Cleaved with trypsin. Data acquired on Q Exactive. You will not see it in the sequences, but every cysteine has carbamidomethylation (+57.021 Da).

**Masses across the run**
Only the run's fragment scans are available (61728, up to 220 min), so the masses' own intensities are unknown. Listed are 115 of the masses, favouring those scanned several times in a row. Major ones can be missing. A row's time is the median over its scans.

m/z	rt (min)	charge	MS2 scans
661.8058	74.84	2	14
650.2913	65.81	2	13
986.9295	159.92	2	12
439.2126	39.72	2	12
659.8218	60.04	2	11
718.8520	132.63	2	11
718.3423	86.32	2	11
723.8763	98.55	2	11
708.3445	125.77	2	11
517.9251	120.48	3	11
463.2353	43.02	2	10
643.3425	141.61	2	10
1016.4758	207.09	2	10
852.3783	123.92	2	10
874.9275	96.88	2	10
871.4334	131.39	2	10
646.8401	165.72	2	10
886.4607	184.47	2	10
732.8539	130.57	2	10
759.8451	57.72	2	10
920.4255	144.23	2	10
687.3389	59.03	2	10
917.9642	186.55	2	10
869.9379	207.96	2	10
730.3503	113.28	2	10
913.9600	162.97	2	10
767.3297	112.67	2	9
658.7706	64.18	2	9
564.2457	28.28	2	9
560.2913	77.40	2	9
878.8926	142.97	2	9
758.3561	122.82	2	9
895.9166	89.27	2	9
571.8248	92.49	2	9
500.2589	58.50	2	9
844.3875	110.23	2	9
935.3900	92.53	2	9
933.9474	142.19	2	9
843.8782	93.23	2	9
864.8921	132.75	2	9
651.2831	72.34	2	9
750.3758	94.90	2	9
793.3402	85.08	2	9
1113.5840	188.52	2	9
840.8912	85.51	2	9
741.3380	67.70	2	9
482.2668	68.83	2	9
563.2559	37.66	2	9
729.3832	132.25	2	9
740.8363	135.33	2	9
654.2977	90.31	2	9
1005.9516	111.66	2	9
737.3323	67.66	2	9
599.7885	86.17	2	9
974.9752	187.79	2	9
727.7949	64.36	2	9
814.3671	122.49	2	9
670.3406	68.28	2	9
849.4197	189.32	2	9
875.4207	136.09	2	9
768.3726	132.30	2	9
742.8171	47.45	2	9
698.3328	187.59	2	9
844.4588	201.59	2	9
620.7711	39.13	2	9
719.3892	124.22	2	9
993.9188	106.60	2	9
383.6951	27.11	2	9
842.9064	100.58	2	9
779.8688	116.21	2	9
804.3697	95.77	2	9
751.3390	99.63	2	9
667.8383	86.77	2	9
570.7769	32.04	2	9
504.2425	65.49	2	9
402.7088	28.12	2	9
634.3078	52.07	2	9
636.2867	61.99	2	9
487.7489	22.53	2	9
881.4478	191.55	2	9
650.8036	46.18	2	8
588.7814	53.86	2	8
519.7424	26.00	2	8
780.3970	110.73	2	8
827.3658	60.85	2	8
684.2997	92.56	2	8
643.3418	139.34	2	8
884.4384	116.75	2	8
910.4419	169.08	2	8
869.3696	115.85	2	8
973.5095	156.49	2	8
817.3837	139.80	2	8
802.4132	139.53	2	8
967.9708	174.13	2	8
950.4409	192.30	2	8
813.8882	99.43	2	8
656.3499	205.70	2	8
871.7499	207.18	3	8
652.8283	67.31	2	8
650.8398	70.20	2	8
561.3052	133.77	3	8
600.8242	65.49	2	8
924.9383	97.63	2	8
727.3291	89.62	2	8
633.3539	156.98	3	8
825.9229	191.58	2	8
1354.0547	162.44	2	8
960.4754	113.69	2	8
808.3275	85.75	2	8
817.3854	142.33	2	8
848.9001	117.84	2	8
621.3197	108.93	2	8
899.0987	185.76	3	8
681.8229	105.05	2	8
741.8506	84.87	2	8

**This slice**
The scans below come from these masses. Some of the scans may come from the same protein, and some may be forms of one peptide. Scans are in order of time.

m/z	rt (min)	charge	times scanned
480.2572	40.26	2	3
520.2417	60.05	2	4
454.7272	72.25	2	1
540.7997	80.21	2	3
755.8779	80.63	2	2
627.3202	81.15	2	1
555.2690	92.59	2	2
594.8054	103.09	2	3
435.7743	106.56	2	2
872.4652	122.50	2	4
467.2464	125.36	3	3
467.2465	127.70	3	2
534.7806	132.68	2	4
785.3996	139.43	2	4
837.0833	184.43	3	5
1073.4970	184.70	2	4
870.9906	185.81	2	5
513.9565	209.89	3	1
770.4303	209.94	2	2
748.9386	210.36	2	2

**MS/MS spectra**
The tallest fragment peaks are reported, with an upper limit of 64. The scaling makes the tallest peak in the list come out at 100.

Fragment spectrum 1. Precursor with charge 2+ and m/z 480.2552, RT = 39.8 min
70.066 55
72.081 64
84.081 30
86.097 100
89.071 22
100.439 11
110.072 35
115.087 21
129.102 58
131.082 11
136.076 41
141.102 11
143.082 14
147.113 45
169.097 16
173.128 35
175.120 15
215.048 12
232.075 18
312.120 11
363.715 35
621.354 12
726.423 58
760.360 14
Fragment matches: -
Ranked matches: no confident match

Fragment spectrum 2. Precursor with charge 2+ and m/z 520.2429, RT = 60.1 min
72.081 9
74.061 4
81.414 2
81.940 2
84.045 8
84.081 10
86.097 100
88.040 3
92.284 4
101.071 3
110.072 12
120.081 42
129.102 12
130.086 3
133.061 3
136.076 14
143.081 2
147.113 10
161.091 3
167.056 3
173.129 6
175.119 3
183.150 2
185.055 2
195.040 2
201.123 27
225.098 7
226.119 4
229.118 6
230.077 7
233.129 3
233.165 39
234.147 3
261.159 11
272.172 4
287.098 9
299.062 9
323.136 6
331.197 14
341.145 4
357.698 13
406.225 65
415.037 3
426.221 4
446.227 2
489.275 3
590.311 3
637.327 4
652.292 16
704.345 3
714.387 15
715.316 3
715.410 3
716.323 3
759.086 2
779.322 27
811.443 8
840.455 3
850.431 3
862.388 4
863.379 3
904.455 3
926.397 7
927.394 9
Fragment matches:
m/z 84.05: immonium E-H2O
m/z 84.08: immonium K-NH3
m/z 86.10: immonium L/I
m/z 88.04: immonium D
m/z 120.08: immonium F
m/z 129.10: y1-H2O
m/z 130.09: y1-NH3
m/z 147.11: y1
m/z 233.17: a2
m/z 234.15: y2
m/z 261.16: b2
m/z 331.20: y3
m/z 446.23: y4
m/z 779.32: y7
m/z 862.39: y8-CH4SO
m/z 926.40: y8
Ranked matches: {"IFGEM[+15.9949]DPSK": 0.99}
Protein: Glyceraldehyde-3-phosphate dehydrogenase (gapC3, B8C247, Thalassiosira pseudonana)

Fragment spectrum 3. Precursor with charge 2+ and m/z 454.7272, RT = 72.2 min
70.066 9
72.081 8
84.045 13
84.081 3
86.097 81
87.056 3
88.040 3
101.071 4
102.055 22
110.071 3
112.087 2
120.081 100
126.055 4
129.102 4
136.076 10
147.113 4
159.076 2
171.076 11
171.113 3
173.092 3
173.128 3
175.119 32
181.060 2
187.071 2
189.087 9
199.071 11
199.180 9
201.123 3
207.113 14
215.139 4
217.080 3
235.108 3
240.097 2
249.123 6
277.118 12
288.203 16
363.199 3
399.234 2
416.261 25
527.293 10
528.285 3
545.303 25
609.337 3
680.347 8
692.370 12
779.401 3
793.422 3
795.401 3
Fragment matches:
m/z 84.05: immonium E-H2O
m/z 86.10: immonium L/I
m/z 101.07: immonium Q
m/z 102.06: a1
m/z 112.09: immonium R-NH3
m/z 120.08: immonium F
m/z 175.12: y1
m/z 189.09: a2
m/z 199.07: b2-H2O
m/z 207.11: int. SF-CO
m/z 217.08: b2
m/z 235.11: int. SF
m/z 249.12: int. FE-CO
m/z 277.12: int. FE
m/z 288.20: y2
m/z 399.23: y3-NH3
m/z 416.26: y3
m/z 527.29: y4-H2O
m/z 528.29: y4-NH3
m/z 545.30: y4
m/z 692.37: y5
m/z 779.40: y6
Ranked matches: {"ESFEQLR": 0.99}
Protein: Chaperone protein dnaK (dnaK, A0T0X1, Thalassiosira pseudonana)

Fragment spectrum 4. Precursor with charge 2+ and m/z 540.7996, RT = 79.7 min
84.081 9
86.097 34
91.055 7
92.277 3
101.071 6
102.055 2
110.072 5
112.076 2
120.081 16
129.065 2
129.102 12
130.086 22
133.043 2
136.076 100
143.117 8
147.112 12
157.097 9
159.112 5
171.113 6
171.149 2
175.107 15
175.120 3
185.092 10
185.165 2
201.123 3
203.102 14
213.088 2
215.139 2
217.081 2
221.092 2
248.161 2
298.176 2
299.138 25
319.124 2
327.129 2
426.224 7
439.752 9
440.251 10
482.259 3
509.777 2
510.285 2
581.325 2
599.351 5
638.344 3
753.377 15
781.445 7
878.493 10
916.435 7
Fragment matches:
m/z 84.08: immonium K-NH3
m/z 86.10: immonium L/I
m/z 129.10: y1-H2O
m/z 130.09: y1-NH3
m/z 136.08: immonium Y
m/z 143.12: int. VA-CO
m/z 147.11: y1
m/z 171.11: int. VA
m/z 175.11: a2
m/z 185.09: b2-H2O
m/z 201.12: int. SI
m/z 203.10: b2
m/z 248.16: y2
m/z 298.18: int. PSI
m/z 439.75: y8(2+)
m/z 440.25: y8(2+) M+1
m/z 482.26: y4
m/z 581.33: y5
m/z 781.45: y7
m/z 878.49: y8
Ranked matches: {"TTPSIVAYTK": 0.99}
Protein: Chaperone protein dnaK (dnaK, A0T0X1, Thalassiosira pseudonana)

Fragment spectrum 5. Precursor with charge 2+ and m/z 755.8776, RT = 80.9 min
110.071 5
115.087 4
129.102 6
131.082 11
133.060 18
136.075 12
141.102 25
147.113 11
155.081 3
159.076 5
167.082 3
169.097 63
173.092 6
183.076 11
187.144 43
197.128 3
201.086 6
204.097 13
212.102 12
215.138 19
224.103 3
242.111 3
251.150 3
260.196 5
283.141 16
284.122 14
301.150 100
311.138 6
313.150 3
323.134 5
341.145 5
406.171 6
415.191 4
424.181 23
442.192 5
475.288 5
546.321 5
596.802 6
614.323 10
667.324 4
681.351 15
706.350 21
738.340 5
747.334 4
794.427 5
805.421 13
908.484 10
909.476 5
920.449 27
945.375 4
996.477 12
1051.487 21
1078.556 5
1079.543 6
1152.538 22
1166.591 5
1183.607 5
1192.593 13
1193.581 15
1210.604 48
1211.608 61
Fragment matches:
m/z 110.07: immonium H
m/z 133.06: y1
m/z 141.10: int. PA-CO
m/z 169.10: int. PA
m/z 187.14: a2
m/z 197.13: b2-H2O
m/z 204.10: y2
m/z 212.10: int. NP
m/z 215.14: b2
m/z 251.15: int. HL
m/z 283.14: y3-H2O
m/z 284.12: y3-NH3
m/z 301.15: y3
m/z 313.15: int. TNP
m/z 415.19: y4
m/z 596.80: b11-H2O(2+)
m/z 681.35: b6
m/z 794.43: b7
m/z 908.48: b8
m/z 1078.56: b10-H2O
m/z 1079.54: b10-NH3
m/z 1192.59: b11-H2O
m/z 1193.58: b11-NH3
m/z 1210.60: b11
m/z 1211.61: b11 M+1
Ranked matches: {"TLTEVHLNSTNPAN": 0.99}
Protein: Chaperone protein dnaK (dnaK, A0T0X1, Thalassiosira pseudonana)

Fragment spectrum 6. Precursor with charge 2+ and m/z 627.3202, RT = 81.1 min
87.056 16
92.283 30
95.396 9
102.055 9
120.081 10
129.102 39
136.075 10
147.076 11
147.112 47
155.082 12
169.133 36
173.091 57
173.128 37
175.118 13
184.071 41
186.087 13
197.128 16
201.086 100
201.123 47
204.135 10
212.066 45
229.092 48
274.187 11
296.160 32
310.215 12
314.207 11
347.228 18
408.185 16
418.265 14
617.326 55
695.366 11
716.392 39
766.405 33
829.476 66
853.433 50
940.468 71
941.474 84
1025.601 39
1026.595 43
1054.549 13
Fragment matches:
m/z 87.06: immonium N
m/z 102.06: a1
m/z 129.10: y1-H2O
m/z 136.08: immonium Y
m/z 147.11: y1
m/z 173.09: a2
m/z 201.09: b2
m/z 296.16: b3-H2O
m/z 347.23: y3
m/z 418.27: y4
m/z 695.37: y6
m/z 766.41: y7
m/z 853.43: y8
m/z 940.47: y9
m/z 941.47: y9 M+1
Ranked matches: {"EALSSANYASIK": 0.99}
Protein: Chaperone protein dnaK (dnaK, A0T0X1, Thalassiosira pseudonana)

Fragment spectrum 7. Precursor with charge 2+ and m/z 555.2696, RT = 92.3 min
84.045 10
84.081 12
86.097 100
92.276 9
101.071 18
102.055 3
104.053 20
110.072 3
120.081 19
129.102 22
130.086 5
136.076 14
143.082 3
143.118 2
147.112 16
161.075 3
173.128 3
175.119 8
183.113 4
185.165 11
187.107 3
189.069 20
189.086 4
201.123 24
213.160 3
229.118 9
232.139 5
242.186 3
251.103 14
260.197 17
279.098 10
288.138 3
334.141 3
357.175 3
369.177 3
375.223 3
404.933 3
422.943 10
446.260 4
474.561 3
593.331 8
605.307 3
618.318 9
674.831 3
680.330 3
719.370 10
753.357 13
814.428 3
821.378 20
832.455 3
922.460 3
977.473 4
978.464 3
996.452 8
Fragment matches:
m/z 84.05: immonium Q-NH3
m/z 84.08: immonium K-NH3
m/z 86.10: immonium L/I
m/z 101.07: immonium Q
m/z 120.08: immonium F
m/z 129.10: y1-H2O
m/z 130.09: y1-NH3
m/z 147.11: y1
m/z 201.12: a2
m/z 229.12: b2
m/z 242.19: y2-H2O
m/z 260.20: y2
m/z 334.14: int. FAD
m/z 357.18: b3
m/z 375.22: y3
m/z 446.26: y4
m/z 593.33: y5
m/z 753.36: y6
m/z 996.45: y8
Ranked matches: {"LDQCFADLK": 0.99}
Protein: fructose-bisphosphate aldolase (ALDO2, B8BXS1, Thalassiosira pseudonana)

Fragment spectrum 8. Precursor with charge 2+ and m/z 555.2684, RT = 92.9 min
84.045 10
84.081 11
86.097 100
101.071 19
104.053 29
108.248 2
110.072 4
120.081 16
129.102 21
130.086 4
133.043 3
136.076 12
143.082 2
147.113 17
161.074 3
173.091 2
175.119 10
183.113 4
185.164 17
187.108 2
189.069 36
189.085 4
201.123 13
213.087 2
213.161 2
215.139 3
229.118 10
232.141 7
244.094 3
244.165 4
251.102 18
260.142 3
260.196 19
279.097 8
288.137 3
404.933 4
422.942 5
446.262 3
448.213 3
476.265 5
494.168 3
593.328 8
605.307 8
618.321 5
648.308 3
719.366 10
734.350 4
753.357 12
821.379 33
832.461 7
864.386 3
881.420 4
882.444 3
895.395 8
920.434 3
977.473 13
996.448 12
Same precursor as scan 7. The peaks in common include that scan's b2, y1, y2, y4, y5, y6 and y8.
Fragment matches:
m/z 84.05: immonium Q-NH3
m/z 84.08: immonium K-NH3
m/z 86.10: immonium L/I
m/z 101.07: immonium Q
m/z 120.08: immonium F
m/z 129.10: y1-H2O
m/z 130.09: y1-NH3
m/z 133.04: immonium C(cam)
m/z 147.11: y1
m/z 201.12: a2
m/z 229.12: b2
m/z 260.20: y2
m/z 446.26: y4
m/z 494.17: int. CFAD
m/z 593.33: y5
m/z 753.36: y6
m/z 864.39: y7-NH3
m/z 881.42: y7
m/z 996.45: y8
Ranked matches: {"LDQCFADLK": 0.99}
Protein: fructose-bisphosphate aldolase (ALDO2, B8BXS1, Thalassiosira pseudonana)

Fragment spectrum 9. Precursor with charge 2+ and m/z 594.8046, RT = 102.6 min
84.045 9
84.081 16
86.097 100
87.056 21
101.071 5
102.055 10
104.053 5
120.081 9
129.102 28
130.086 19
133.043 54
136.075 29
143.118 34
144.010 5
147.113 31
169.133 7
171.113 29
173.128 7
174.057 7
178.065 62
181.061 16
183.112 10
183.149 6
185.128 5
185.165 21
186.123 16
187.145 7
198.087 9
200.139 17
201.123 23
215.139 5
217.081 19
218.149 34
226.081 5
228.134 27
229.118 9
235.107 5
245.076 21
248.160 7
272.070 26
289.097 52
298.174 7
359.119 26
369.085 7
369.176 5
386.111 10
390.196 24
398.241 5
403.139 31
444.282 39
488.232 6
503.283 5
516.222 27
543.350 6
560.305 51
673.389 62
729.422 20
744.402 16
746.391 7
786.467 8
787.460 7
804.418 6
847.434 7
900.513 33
Fragment matches:
m/z 84.05: immonium Q-NH3
m/z 84.08: immonium K-NH3
m/z 86.10: immonium L/I
m/z 87.06: immonium N
m/z 101.07: immonium Q
m/z 129.10: y1-H2O
m/z 130.09: y1-NH3
m/z 133.04: a1
m/z 143.12: int. LG-CO
m/z 147.11: y1
m/z 171.11: int. LG
m/z 200.14: y2-H2O
m/z 201.12: y2-NH3
m/z 218.15: y2
m/z 228.13: int. NI
m/z 272.07: b2-NH3
m/z 289.10: b2
m/z 386.11: b3-NH3
m/z 390.20: y4
m/z 398.24: int. NILG
m/z 403.14: b3
m/z 503.28: y5
m/z 516.22: b4
m/z 560.31: y6
m/z 673.39: y7
m/z 786.47: y8
m/z 900.51: y9
Ranked matches: {"CQNILGLGDAK": 0.99}
Protein: fructose-bisphosphate aldolase (ALDO2, B8BXS1, Thalassiosira pseudonana)

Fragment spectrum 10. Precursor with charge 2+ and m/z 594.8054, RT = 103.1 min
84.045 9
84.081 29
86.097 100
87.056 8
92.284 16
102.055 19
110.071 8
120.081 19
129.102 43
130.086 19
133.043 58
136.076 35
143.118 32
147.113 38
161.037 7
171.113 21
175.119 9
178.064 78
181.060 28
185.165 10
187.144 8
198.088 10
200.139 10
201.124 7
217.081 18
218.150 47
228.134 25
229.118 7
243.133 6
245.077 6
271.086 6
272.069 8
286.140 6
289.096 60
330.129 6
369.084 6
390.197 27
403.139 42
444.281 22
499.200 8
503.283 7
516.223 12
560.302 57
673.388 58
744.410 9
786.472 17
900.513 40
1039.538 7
Same precursor as scan 9. Shared peaks include scan 9's y1, y2, y4, y5, y6, y7, y8 and y9.
Fragment matches:
m/z 84.05: immonium Q-NH3
m/z 84.08: immonium K-NH3
m/z 86.10: immonium L/I
m/z 87.06: immonium N
m/z 129.10: y1-H2O
m/z 130.09: y1-NH3
m/z 133.04: a1
m/z 143.12: int. LG-CO
m/z 147.11: y1
m/z 171.11: int. LG
m/z 200.14: y2-H2O
m/z 201.12: y2-NH3
m/z 218.15: y2
m/z 228.13: int. NI
m/z 271.09: b2-H2O
m/z 272.07: b2-NH3
m/z 286.14: int. LGD
m/z 289.10: b2
m/z 390.20: y4
m/z 403.14: b3
m/z 499.20: b4-NH3
m/z 503.28: y5
m/z 516.22: b4
m/z 560.30: y6
m/z 673.39: y7
m/z 786.47: y8
m/z 900.51: y9
Ranked matches: {"CQNILGLGDAK": 0.99}
Protein: fructose-bisphosphate aldolase (ALDO2, B8BXS1, Thalassiosira pseudonana)

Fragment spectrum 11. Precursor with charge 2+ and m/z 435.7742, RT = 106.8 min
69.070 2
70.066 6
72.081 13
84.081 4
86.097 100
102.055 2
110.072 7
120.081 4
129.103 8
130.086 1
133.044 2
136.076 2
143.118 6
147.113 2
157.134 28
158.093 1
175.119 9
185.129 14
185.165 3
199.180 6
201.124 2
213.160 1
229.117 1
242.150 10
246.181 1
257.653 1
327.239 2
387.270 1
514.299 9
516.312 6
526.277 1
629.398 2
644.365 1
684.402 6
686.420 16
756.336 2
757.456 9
Fragment matches:
m/z 72.08: immonium V
m/z 86.10: immonium L/I
m/z 102.06: immonium E
m/z 157.13: a2
m/z 158.09: y1-NH3
m/z 175.12: y1
m/z 185.13: b2
m/z 185.17: int. VL-CO
m/z 201.12: int. EV-CO
m/z 213.16: int. VL
m/z 229.12: int. EV
m/z 242.15: b3
m/z 387.27: y3
m/z 516.31: y4
m/z 629.40: y5
m/z 686.42: y6
m/z 757.46: y7
Ranked matches: {"IAGIEVLR": 0.70, "IAGLEVLR": 0.30}
These differ only by I and L, which have the same mass.
Protein: Chaperone protein dnaK (dnaK, A0T0X1, Thalassiosira pseudonana)

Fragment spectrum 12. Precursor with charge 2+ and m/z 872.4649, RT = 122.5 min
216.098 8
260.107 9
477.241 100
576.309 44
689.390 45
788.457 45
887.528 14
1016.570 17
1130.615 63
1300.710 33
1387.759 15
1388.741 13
Fragment matches:
m/z 216.10: int. QS
m/z 477.24: y5
m/z 576.31: y6
m/z 689.39: y7
m/z 788.46: y8
m/z 887.53: y9
m/z 1016.57: y10
m/z 1130.62: y11
m/z 1300.71: y13
m/z 1387.76: y14
Ranked matches: {"LDQSGINEVVLVGGSTR": 0.99}
Protein: Chaperone protein dnaK (dnaK, A0T0X1, Thalassiosira pseudonana)

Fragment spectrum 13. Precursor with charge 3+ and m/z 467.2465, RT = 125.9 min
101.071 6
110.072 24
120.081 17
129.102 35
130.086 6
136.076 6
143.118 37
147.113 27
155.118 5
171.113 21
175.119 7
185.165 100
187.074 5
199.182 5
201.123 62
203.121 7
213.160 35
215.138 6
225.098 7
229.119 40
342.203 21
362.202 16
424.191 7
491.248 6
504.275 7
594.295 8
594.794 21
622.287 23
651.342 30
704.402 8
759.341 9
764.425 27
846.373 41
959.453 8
Fragment matches:
m/z 101.07: immonium Q
m/z 110.07: immonium H
m/z 129.10: y1-H2O
m/z 130.09: y1-NH3
m/z 147.11: y1
m/z 185.17: a2
m/z 201.12: int. IS
m/z 213.16: b2
m/z 225.10: int. SH
m/z 229.12: int. LD
m/z 342.20: int. LDL
m/z 362.20: y3
m/z 491.25: y4
m/z 594.30: y10(2+)
m/z 622.29: y5
m/z 759.34: y6
m/z 846.37: y7
m/z 959.45: y8
Ranked matches: {"VLDLISHMESQK": 0.99}
Protein: Glyceraldehyde-3-phosphate dehydrogenase (gapC3, B8C247, Thalassiosira pseudonana)

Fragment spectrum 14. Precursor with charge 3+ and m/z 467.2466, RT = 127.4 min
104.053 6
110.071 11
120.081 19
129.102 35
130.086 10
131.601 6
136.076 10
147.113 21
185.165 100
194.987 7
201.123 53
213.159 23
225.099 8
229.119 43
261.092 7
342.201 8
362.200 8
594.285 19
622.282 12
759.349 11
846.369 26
Same precursor as scan 13, but 2 min later. Shared peaks include that scan's b2, y1, y3, y5, y6, y7 and y10(2+).
Fragment matches:
m/z 104.05: immonium M
m/z 110.07: immonium H
m/z 129.10: y1-H2O
m/z 130.09: y1-NH3
m/z 147.11: y1
m/z 185.17: a2
m/z 201.12: int. IS
m/z 213.16: b2
m/z 225.10: int. SH
m/z 342.20: int. LDL
m/z 362.20: y3
m/z 594.29: y10(2+)
m/z 622.28: y5
m/z 759.35: y6
m/z 846.37: y7
Ranked matches: {"VLDLISHMESQK": 0.99}
Protein: Glyceraldehyde-3-phosphate dehydrogenase (gapC3, B8C247, Thalassiosira pseudonana)

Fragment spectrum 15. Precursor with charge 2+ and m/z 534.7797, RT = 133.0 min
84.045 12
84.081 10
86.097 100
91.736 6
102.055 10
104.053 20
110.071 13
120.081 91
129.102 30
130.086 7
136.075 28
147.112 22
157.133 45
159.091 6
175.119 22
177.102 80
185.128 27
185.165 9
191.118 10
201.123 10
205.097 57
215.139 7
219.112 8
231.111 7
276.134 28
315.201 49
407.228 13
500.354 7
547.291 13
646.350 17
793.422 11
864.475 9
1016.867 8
Fragment matches:
m/z 84.08: immonium K-NH3
m/z 104.05: immonium M
m/z 120.08: immonium F
m/z 129.10: y1-H2O
m/z 130.09: y1-NH3
m/z 147.11: y1
m/z 177.10: a2
m/z 191.12: int. FA-CO
m/z 201.12: y2-NH3
m/z 205.10: b2
m/z 219.11: int. FA
m/z 276.13: b3
m/z 315.20: y3
m/z 547.29: y5
m/z 646.35: y6
m/z 793.42: y7
m/z 864.48: y8
Ranked matches: {"GFAFVTMPAK": 0.99}
Protein: RRM domain-containing protein (THAPSDRAFT_20223, B8CAB9, Thalassiosira pseudonana)

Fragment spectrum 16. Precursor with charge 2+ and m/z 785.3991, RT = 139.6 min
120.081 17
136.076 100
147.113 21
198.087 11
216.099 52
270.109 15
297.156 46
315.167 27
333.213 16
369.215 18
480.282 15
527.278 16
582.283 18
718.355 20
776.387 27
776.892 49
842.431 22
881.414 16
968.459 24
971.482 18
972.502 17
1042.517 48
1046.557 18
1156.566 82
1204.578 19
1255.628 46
Fragment matches:
m/z 120.08: immonium F
m/z 147.11: y1
m/z 198.09: b2-H2O
m/z 216.10: b2
m/z 297.16: b3-H2O
m/z 315.17: b3
m/z 333.21: y3
m/z 480.28: y4
m/z 582.28: b6-NH3
m/z 776.39: p-H2O(2+)
m/z 776.89: p-NH3(2+)
m/z 842.43: y7
m/z 971.48: y8
m/z 1042.52: y9
m/z 1156.57: y10
m/z 1255.63: y11
Ranked matches: {"QSVVNAENTFFSVK": 0.99}
Protein: Chaperone protein dnaK (dnaK, A0T0X1, Thalassiosira pseudonana)

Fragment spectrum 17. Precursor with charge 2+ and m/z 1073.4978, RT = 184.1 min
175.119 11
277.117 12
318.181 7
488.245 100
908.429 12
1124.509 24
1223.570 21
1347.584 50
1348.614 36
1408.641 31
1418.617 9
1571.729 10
Fragment matches:
m/z 175.12: y1
m/z 277.12: int. FE
m/z 318.18: b3
m/z 488.25: y4
m/z 908.43: y7
m/z 1124.51: y9
m/z 1223.57: y10
m/z 1408.64: y12
Ranked matches: {"GLFEQYGQVTDCFLPTDR": 0.90}
Protein: RRM domain-containing protein (THAPSDRAFT_20223, B8CAB9, Thalassiosira pseudonana)

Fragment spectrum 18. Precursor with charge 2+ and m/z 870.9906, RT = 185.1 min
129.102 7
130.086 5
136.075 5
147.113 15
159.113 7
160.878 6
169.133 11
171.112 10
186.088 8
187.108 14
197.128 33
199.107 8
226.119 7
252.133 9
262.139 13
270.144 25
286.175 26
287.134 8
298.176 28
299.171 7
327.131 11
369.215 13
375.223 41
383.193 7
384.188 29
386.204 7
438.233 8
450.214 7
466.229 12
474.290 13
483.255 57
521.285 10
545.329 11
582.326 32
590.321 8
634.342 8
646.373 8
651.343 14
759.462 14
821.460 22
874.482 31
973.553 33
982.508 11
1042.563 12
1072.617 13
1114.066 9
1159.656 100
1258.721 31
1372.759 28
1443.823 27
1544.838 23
Fragment matches:
m/z 129.10: y1-H2O
m/z 130.09: y1-NH3
m/z 147.11: y1
m/z 159.11: int. VS-CO
m/z 169.13: a2
m/z 171.11: int. AV
m/z 186.09: int. AN
m/z 187.11: int. VS
m/z 197.13: b2
m/z 199.11: int. PT
m/z 252.13: int. PTA-H2O
m/z 262.14: y2
m/z 270.14: int. PTA
m/z 286.18: int. VSV
m/z 287.13: int. TAN
m/z 298.18: b3
m/z 369.22: b4
m/z 375.22: y3
m/z 384.19: int. PTAN
m/z 386.20: int. TANV
m/z 466.23: b5-NH3
m/z 474.29: y4
m/z 483.26: b5
m/z 545.33: y5
m/z 582.33: b6
m/z 646.37: y6
m/z 651.34: b7-H2O
m/z 759.46: y7
m/z 821.46: y16(2+)
m/z 874.48: y8
m/z 973.55: y9
m/z 982.51: b10
m/z 1072.62: y10
m/z 1159.66: y11
m/z 1258.72: y12
m/z 1372.76: y13
m/z 1443.82: y14
m/z 1544.84: y15
Ranked matches: {"VPTANVSVVDLTAVLDK": 0.99}
Protein: Glyceraldehyde-3-phosphate dehydrogenase (gapC3, B8C247, Thalassiosira pseudonana)

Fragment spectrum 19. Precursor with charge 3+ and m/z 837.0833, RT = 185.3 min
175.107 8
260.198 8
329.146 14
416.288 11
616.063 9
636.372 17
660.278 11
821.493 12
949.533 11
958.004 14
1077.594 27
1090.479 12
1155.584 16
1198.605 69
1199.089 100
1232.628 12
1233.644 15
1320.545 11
Fragment matches:
m/z 260.20: y2
m/z 329.15: int. DVN
m/z 416.29: y4
m/z 636.37: y6
m/z 660.28: b13(2+)
m/z 949.53: y9
m/z 1077.59: y10
m/z 1090.48: b11
Ranked matches: {"FVFHGGSGSDVNDIQEAIGYGVIK": 0.90}
Protein: fructose-bisphosphate aldolase (ALDO2, B8BXS1, Thalassiosira pseudonana)

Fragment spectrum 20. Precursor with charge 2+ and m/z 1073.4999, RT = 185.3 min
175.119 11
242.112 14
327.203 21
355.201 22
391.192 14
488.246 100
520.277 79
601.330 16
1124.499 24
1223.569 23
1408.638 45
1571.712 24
Same precursor as scan 17. The peaks in common include scan 17's y1, y4, y9, y10 and y12.
Fragment matches:
m/z 175.12: y1
m/z 391.19: y3
m/z 488.25: y4
m/z 601.33: y5
m/z 1124.50: y9
m/z 1223.57: y10
m/z 1408.64: y12
m/z 1571.71: y13
Ranked matches: {"GLFEQYGQVTDCFLPTDR": 0.90}
Protein: RRM domain-containing protein (THAPSDRAFT_20223, B8CAB9, Thalassiosira pseudonana)

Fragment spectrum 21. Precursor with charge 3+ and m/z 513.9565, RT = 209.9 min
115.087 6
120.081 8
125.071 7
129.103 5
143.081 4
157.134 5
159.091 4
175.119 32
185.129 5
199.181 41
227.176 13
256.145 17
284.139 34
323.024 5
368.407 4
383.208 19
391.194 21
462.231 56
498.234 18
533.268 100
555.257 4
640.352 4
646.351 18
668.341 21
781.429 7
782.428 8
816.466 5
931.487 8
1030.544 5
Fragment matches:
m/z 115.09: int. AA-CO
m/z 143.08: int. AA
m/z 157.13: int. LA-CO
m/z 159.09: immonium W
m/z 175.12: y1
m/z 185.13: int. LA
m/z 199.18: a2
m/z 227.18: b2
m/z 256.15: int. PW-CO
m/z 284.14: int. PW
m/z 383.21: int. PWV
m/z 391.19: y3
m/z 462.23: y4
m/z 498.23: int. PWVD
m/z 533.27: y5
m/z 555.26: int. PWVDG
m/z 646.35: y6
m/z 668.34: int. PWVDGL
m/z 781.43: b7
m/z 816.47: y8
m/z 931.49: y9
Ranked matches: {"LLPWVDGLLAASER": 0.99}
Protein: fructose-bisphosphate aldolase (ALDO2, B8BXS1, Thalassiosira pseudonana)

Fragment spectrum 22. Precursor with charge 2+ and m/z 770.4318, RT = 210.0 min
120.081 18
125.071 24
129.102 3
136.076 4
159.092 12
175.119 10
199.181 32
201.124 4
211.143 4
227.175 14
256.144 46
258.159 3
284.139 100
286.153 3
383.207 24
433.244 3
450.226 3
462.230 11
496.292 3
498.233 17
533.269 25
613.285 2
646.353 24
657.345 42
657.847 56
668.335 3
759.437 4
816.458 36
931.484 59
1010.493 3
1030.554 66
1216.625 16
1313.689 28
The same neutral mass as scan 21, at another charge and at about the same time. Shared peaks include that scan's b2, y1, y4, y5, y6, y8 and y9.
Fragment matches:
m/z 159.09: immonium W
m/z 175.12: y1
m/z 199.18: a2
m/z 211.14: int. LP
m/z 227.18: b2
m/z 256.14: int. PW-CO
m/z 284.14: int. PW
m/z 286.15: y2-H2O
m/z 383.21: int. PWV
m/z 462.23: y4
m/z 496.29: int. LPWV
m/z 498.23: int. PWVD
m/z 533.27: y5
m/z 646.35: y6
m/z 657.35: y12(2+)
m/z 657.85: y12(2+) M+1
m/z 759.44: y7
m/z 816.46: y8
m/z 931.48: y9
m/z 1030.55: y10
m/z 1216.63: y11
m/z 1313.69: y12
Ranked matches: {"LLPWVDGLLAASER": 0.99}
Protein: fructose-bisphosphate aldolase (ALDO2, B8BXS1, Thalassiosira pseudonana)

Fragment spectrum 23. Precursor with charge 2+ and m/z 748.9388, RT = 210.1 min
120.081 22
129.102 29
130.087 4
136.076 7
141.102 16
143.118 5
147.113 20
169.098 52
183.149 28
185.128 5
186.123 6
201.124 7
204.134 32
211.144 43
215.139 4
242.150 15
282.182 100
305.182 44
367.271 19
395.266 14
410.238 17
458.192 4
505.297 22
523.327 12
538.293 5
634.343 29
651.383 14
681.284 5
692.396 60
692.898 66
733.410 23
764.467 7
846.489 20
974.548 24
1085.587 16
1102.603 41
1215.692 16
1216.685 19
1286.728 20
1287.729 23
Fragment matches:
m/z 129.10: y1-H2O
m/z 130.09: y1-NH3
m/z 141.10: int. PA-CO
m/z 147.11: y1
m/z 169.10: int. PA
m/z 183.15: a2
m/z 185.13: int. AI
m/z 186.12: y2-H2O
m/z 201.12: int. SL
m/z 204.13: y2
m/z 211.14: b2
m/z 215.14: int. LT
m/z 242.15: int. IQ
m/z 282.18: b3
m/z 305.18: y3
m/z 367.27: a4
m/z 395.27: b4
m/z 410.24: int. PAIQ
m/z 505.30: y5
m/z 523.33: b5
m/z 634.34: y6
m/z 651.38: b6
m/z 692.40: y13(2+)
m/z 692.90: y13(2+) M+1
m/z 733.41: y7
m/z 764.47: b7
m/z 846.49: y8
m/z 974.55: y9
m/z 1085.59: y10-NH3
m/z 1102.60: y10
m/z 1215.69: y11
m/z 1216.69: y11 M+1
m/z 1286.73: y12
m/z 1287.73: y12 M+1
Ranked matches: {"IPAIQQLVESLTGK": 0.99}
Protein: Chaperone protein dnaK (dnaK, A0T0X1, Thalassiosira pseudonana)

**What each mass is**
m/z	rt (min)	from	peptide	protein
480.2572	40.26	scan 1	unknown	-
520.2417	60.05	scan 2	IFGEM[+15.9949]DPSK	gapC3
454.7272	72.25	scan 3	ESFEQLR	dnaK
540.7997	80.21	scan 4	TTPSIVAYTK	dnaK
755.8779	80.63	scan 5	TLTEVHLNSTNPAN	dnaK
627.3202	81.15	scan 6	EALSSANYASIK	dnaK
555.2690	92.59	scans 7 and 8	LDQCFADLK	ALDO2
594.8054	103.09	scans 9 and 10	CQNILGLGDAK	ALDO2
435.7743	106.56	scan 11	IAGIEVLR (I or L uncertain)	dnaK
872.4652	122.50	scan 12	LDQSGINEVVLVGGSTR	dnaK
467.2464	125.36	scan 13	VLDLISHMESQK	gapC3
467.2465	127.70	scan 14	VLDLISHMESQK	gapC3
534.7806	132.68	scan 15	GFAFVTMPAK	RRM domain-containing protein (B8CAB9)
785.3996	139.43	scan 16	QSVVNAENTFFSVK	dnaK
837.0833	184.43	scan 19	FVFHGGSGSDVNDIQEAIGYGVIK	ALDO2
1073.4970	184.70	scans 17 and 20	GLFEQYGQVTDCFLPTDR	RRM domain-containing protein (B8CAB9)
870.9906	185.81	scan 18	VPTANVSVVDLTAVLDK	gapC3
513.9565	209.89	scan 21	LLPWVDGLLAASER	ALDO2
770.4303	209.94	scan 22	LLPWVDGLLAASER	ALDO2
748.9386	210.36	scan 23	IPAIQQLVESLTGK	dnaK

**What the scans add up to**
- Scans 2, 13, 14 and 18: 3 peptides of Glyceraldehyde-3-phosphate dehydrogenase (gapC3, B8C247, Thalassiosira pseudonana). These scans cover residues 77-85, 236-252 and 325-336 of its 336 residues.
- Scans 3, 4, 5, 6, 11, 12, 16 and 23: 8 peptides of Chaperone protein dnaK (dnaK, A0T0X1, Thalassiosira pseudonana). These scans cover residues 35-44, 57-70, 160-167, 324-354 and 570-602 of its 602 residues.
- Scans 7, 8, 9, 10, 19, 21 and 22: 4 peptides of fructose-bisphosphate aldolase (ALDO2, B8BXS1, Thalassiosira pseudonana). These scans cover residues 167-180, 317-340 and 401-420 of its 435 residues.
- Scans 15, 17 and 20: 2 peptides of RRM domain-containing protein (THAPSDRAFT_20223, B8CAB9, Thalassiosira pseudonana). These scans cover residues 17-34 and 41-50 of its 77 residues.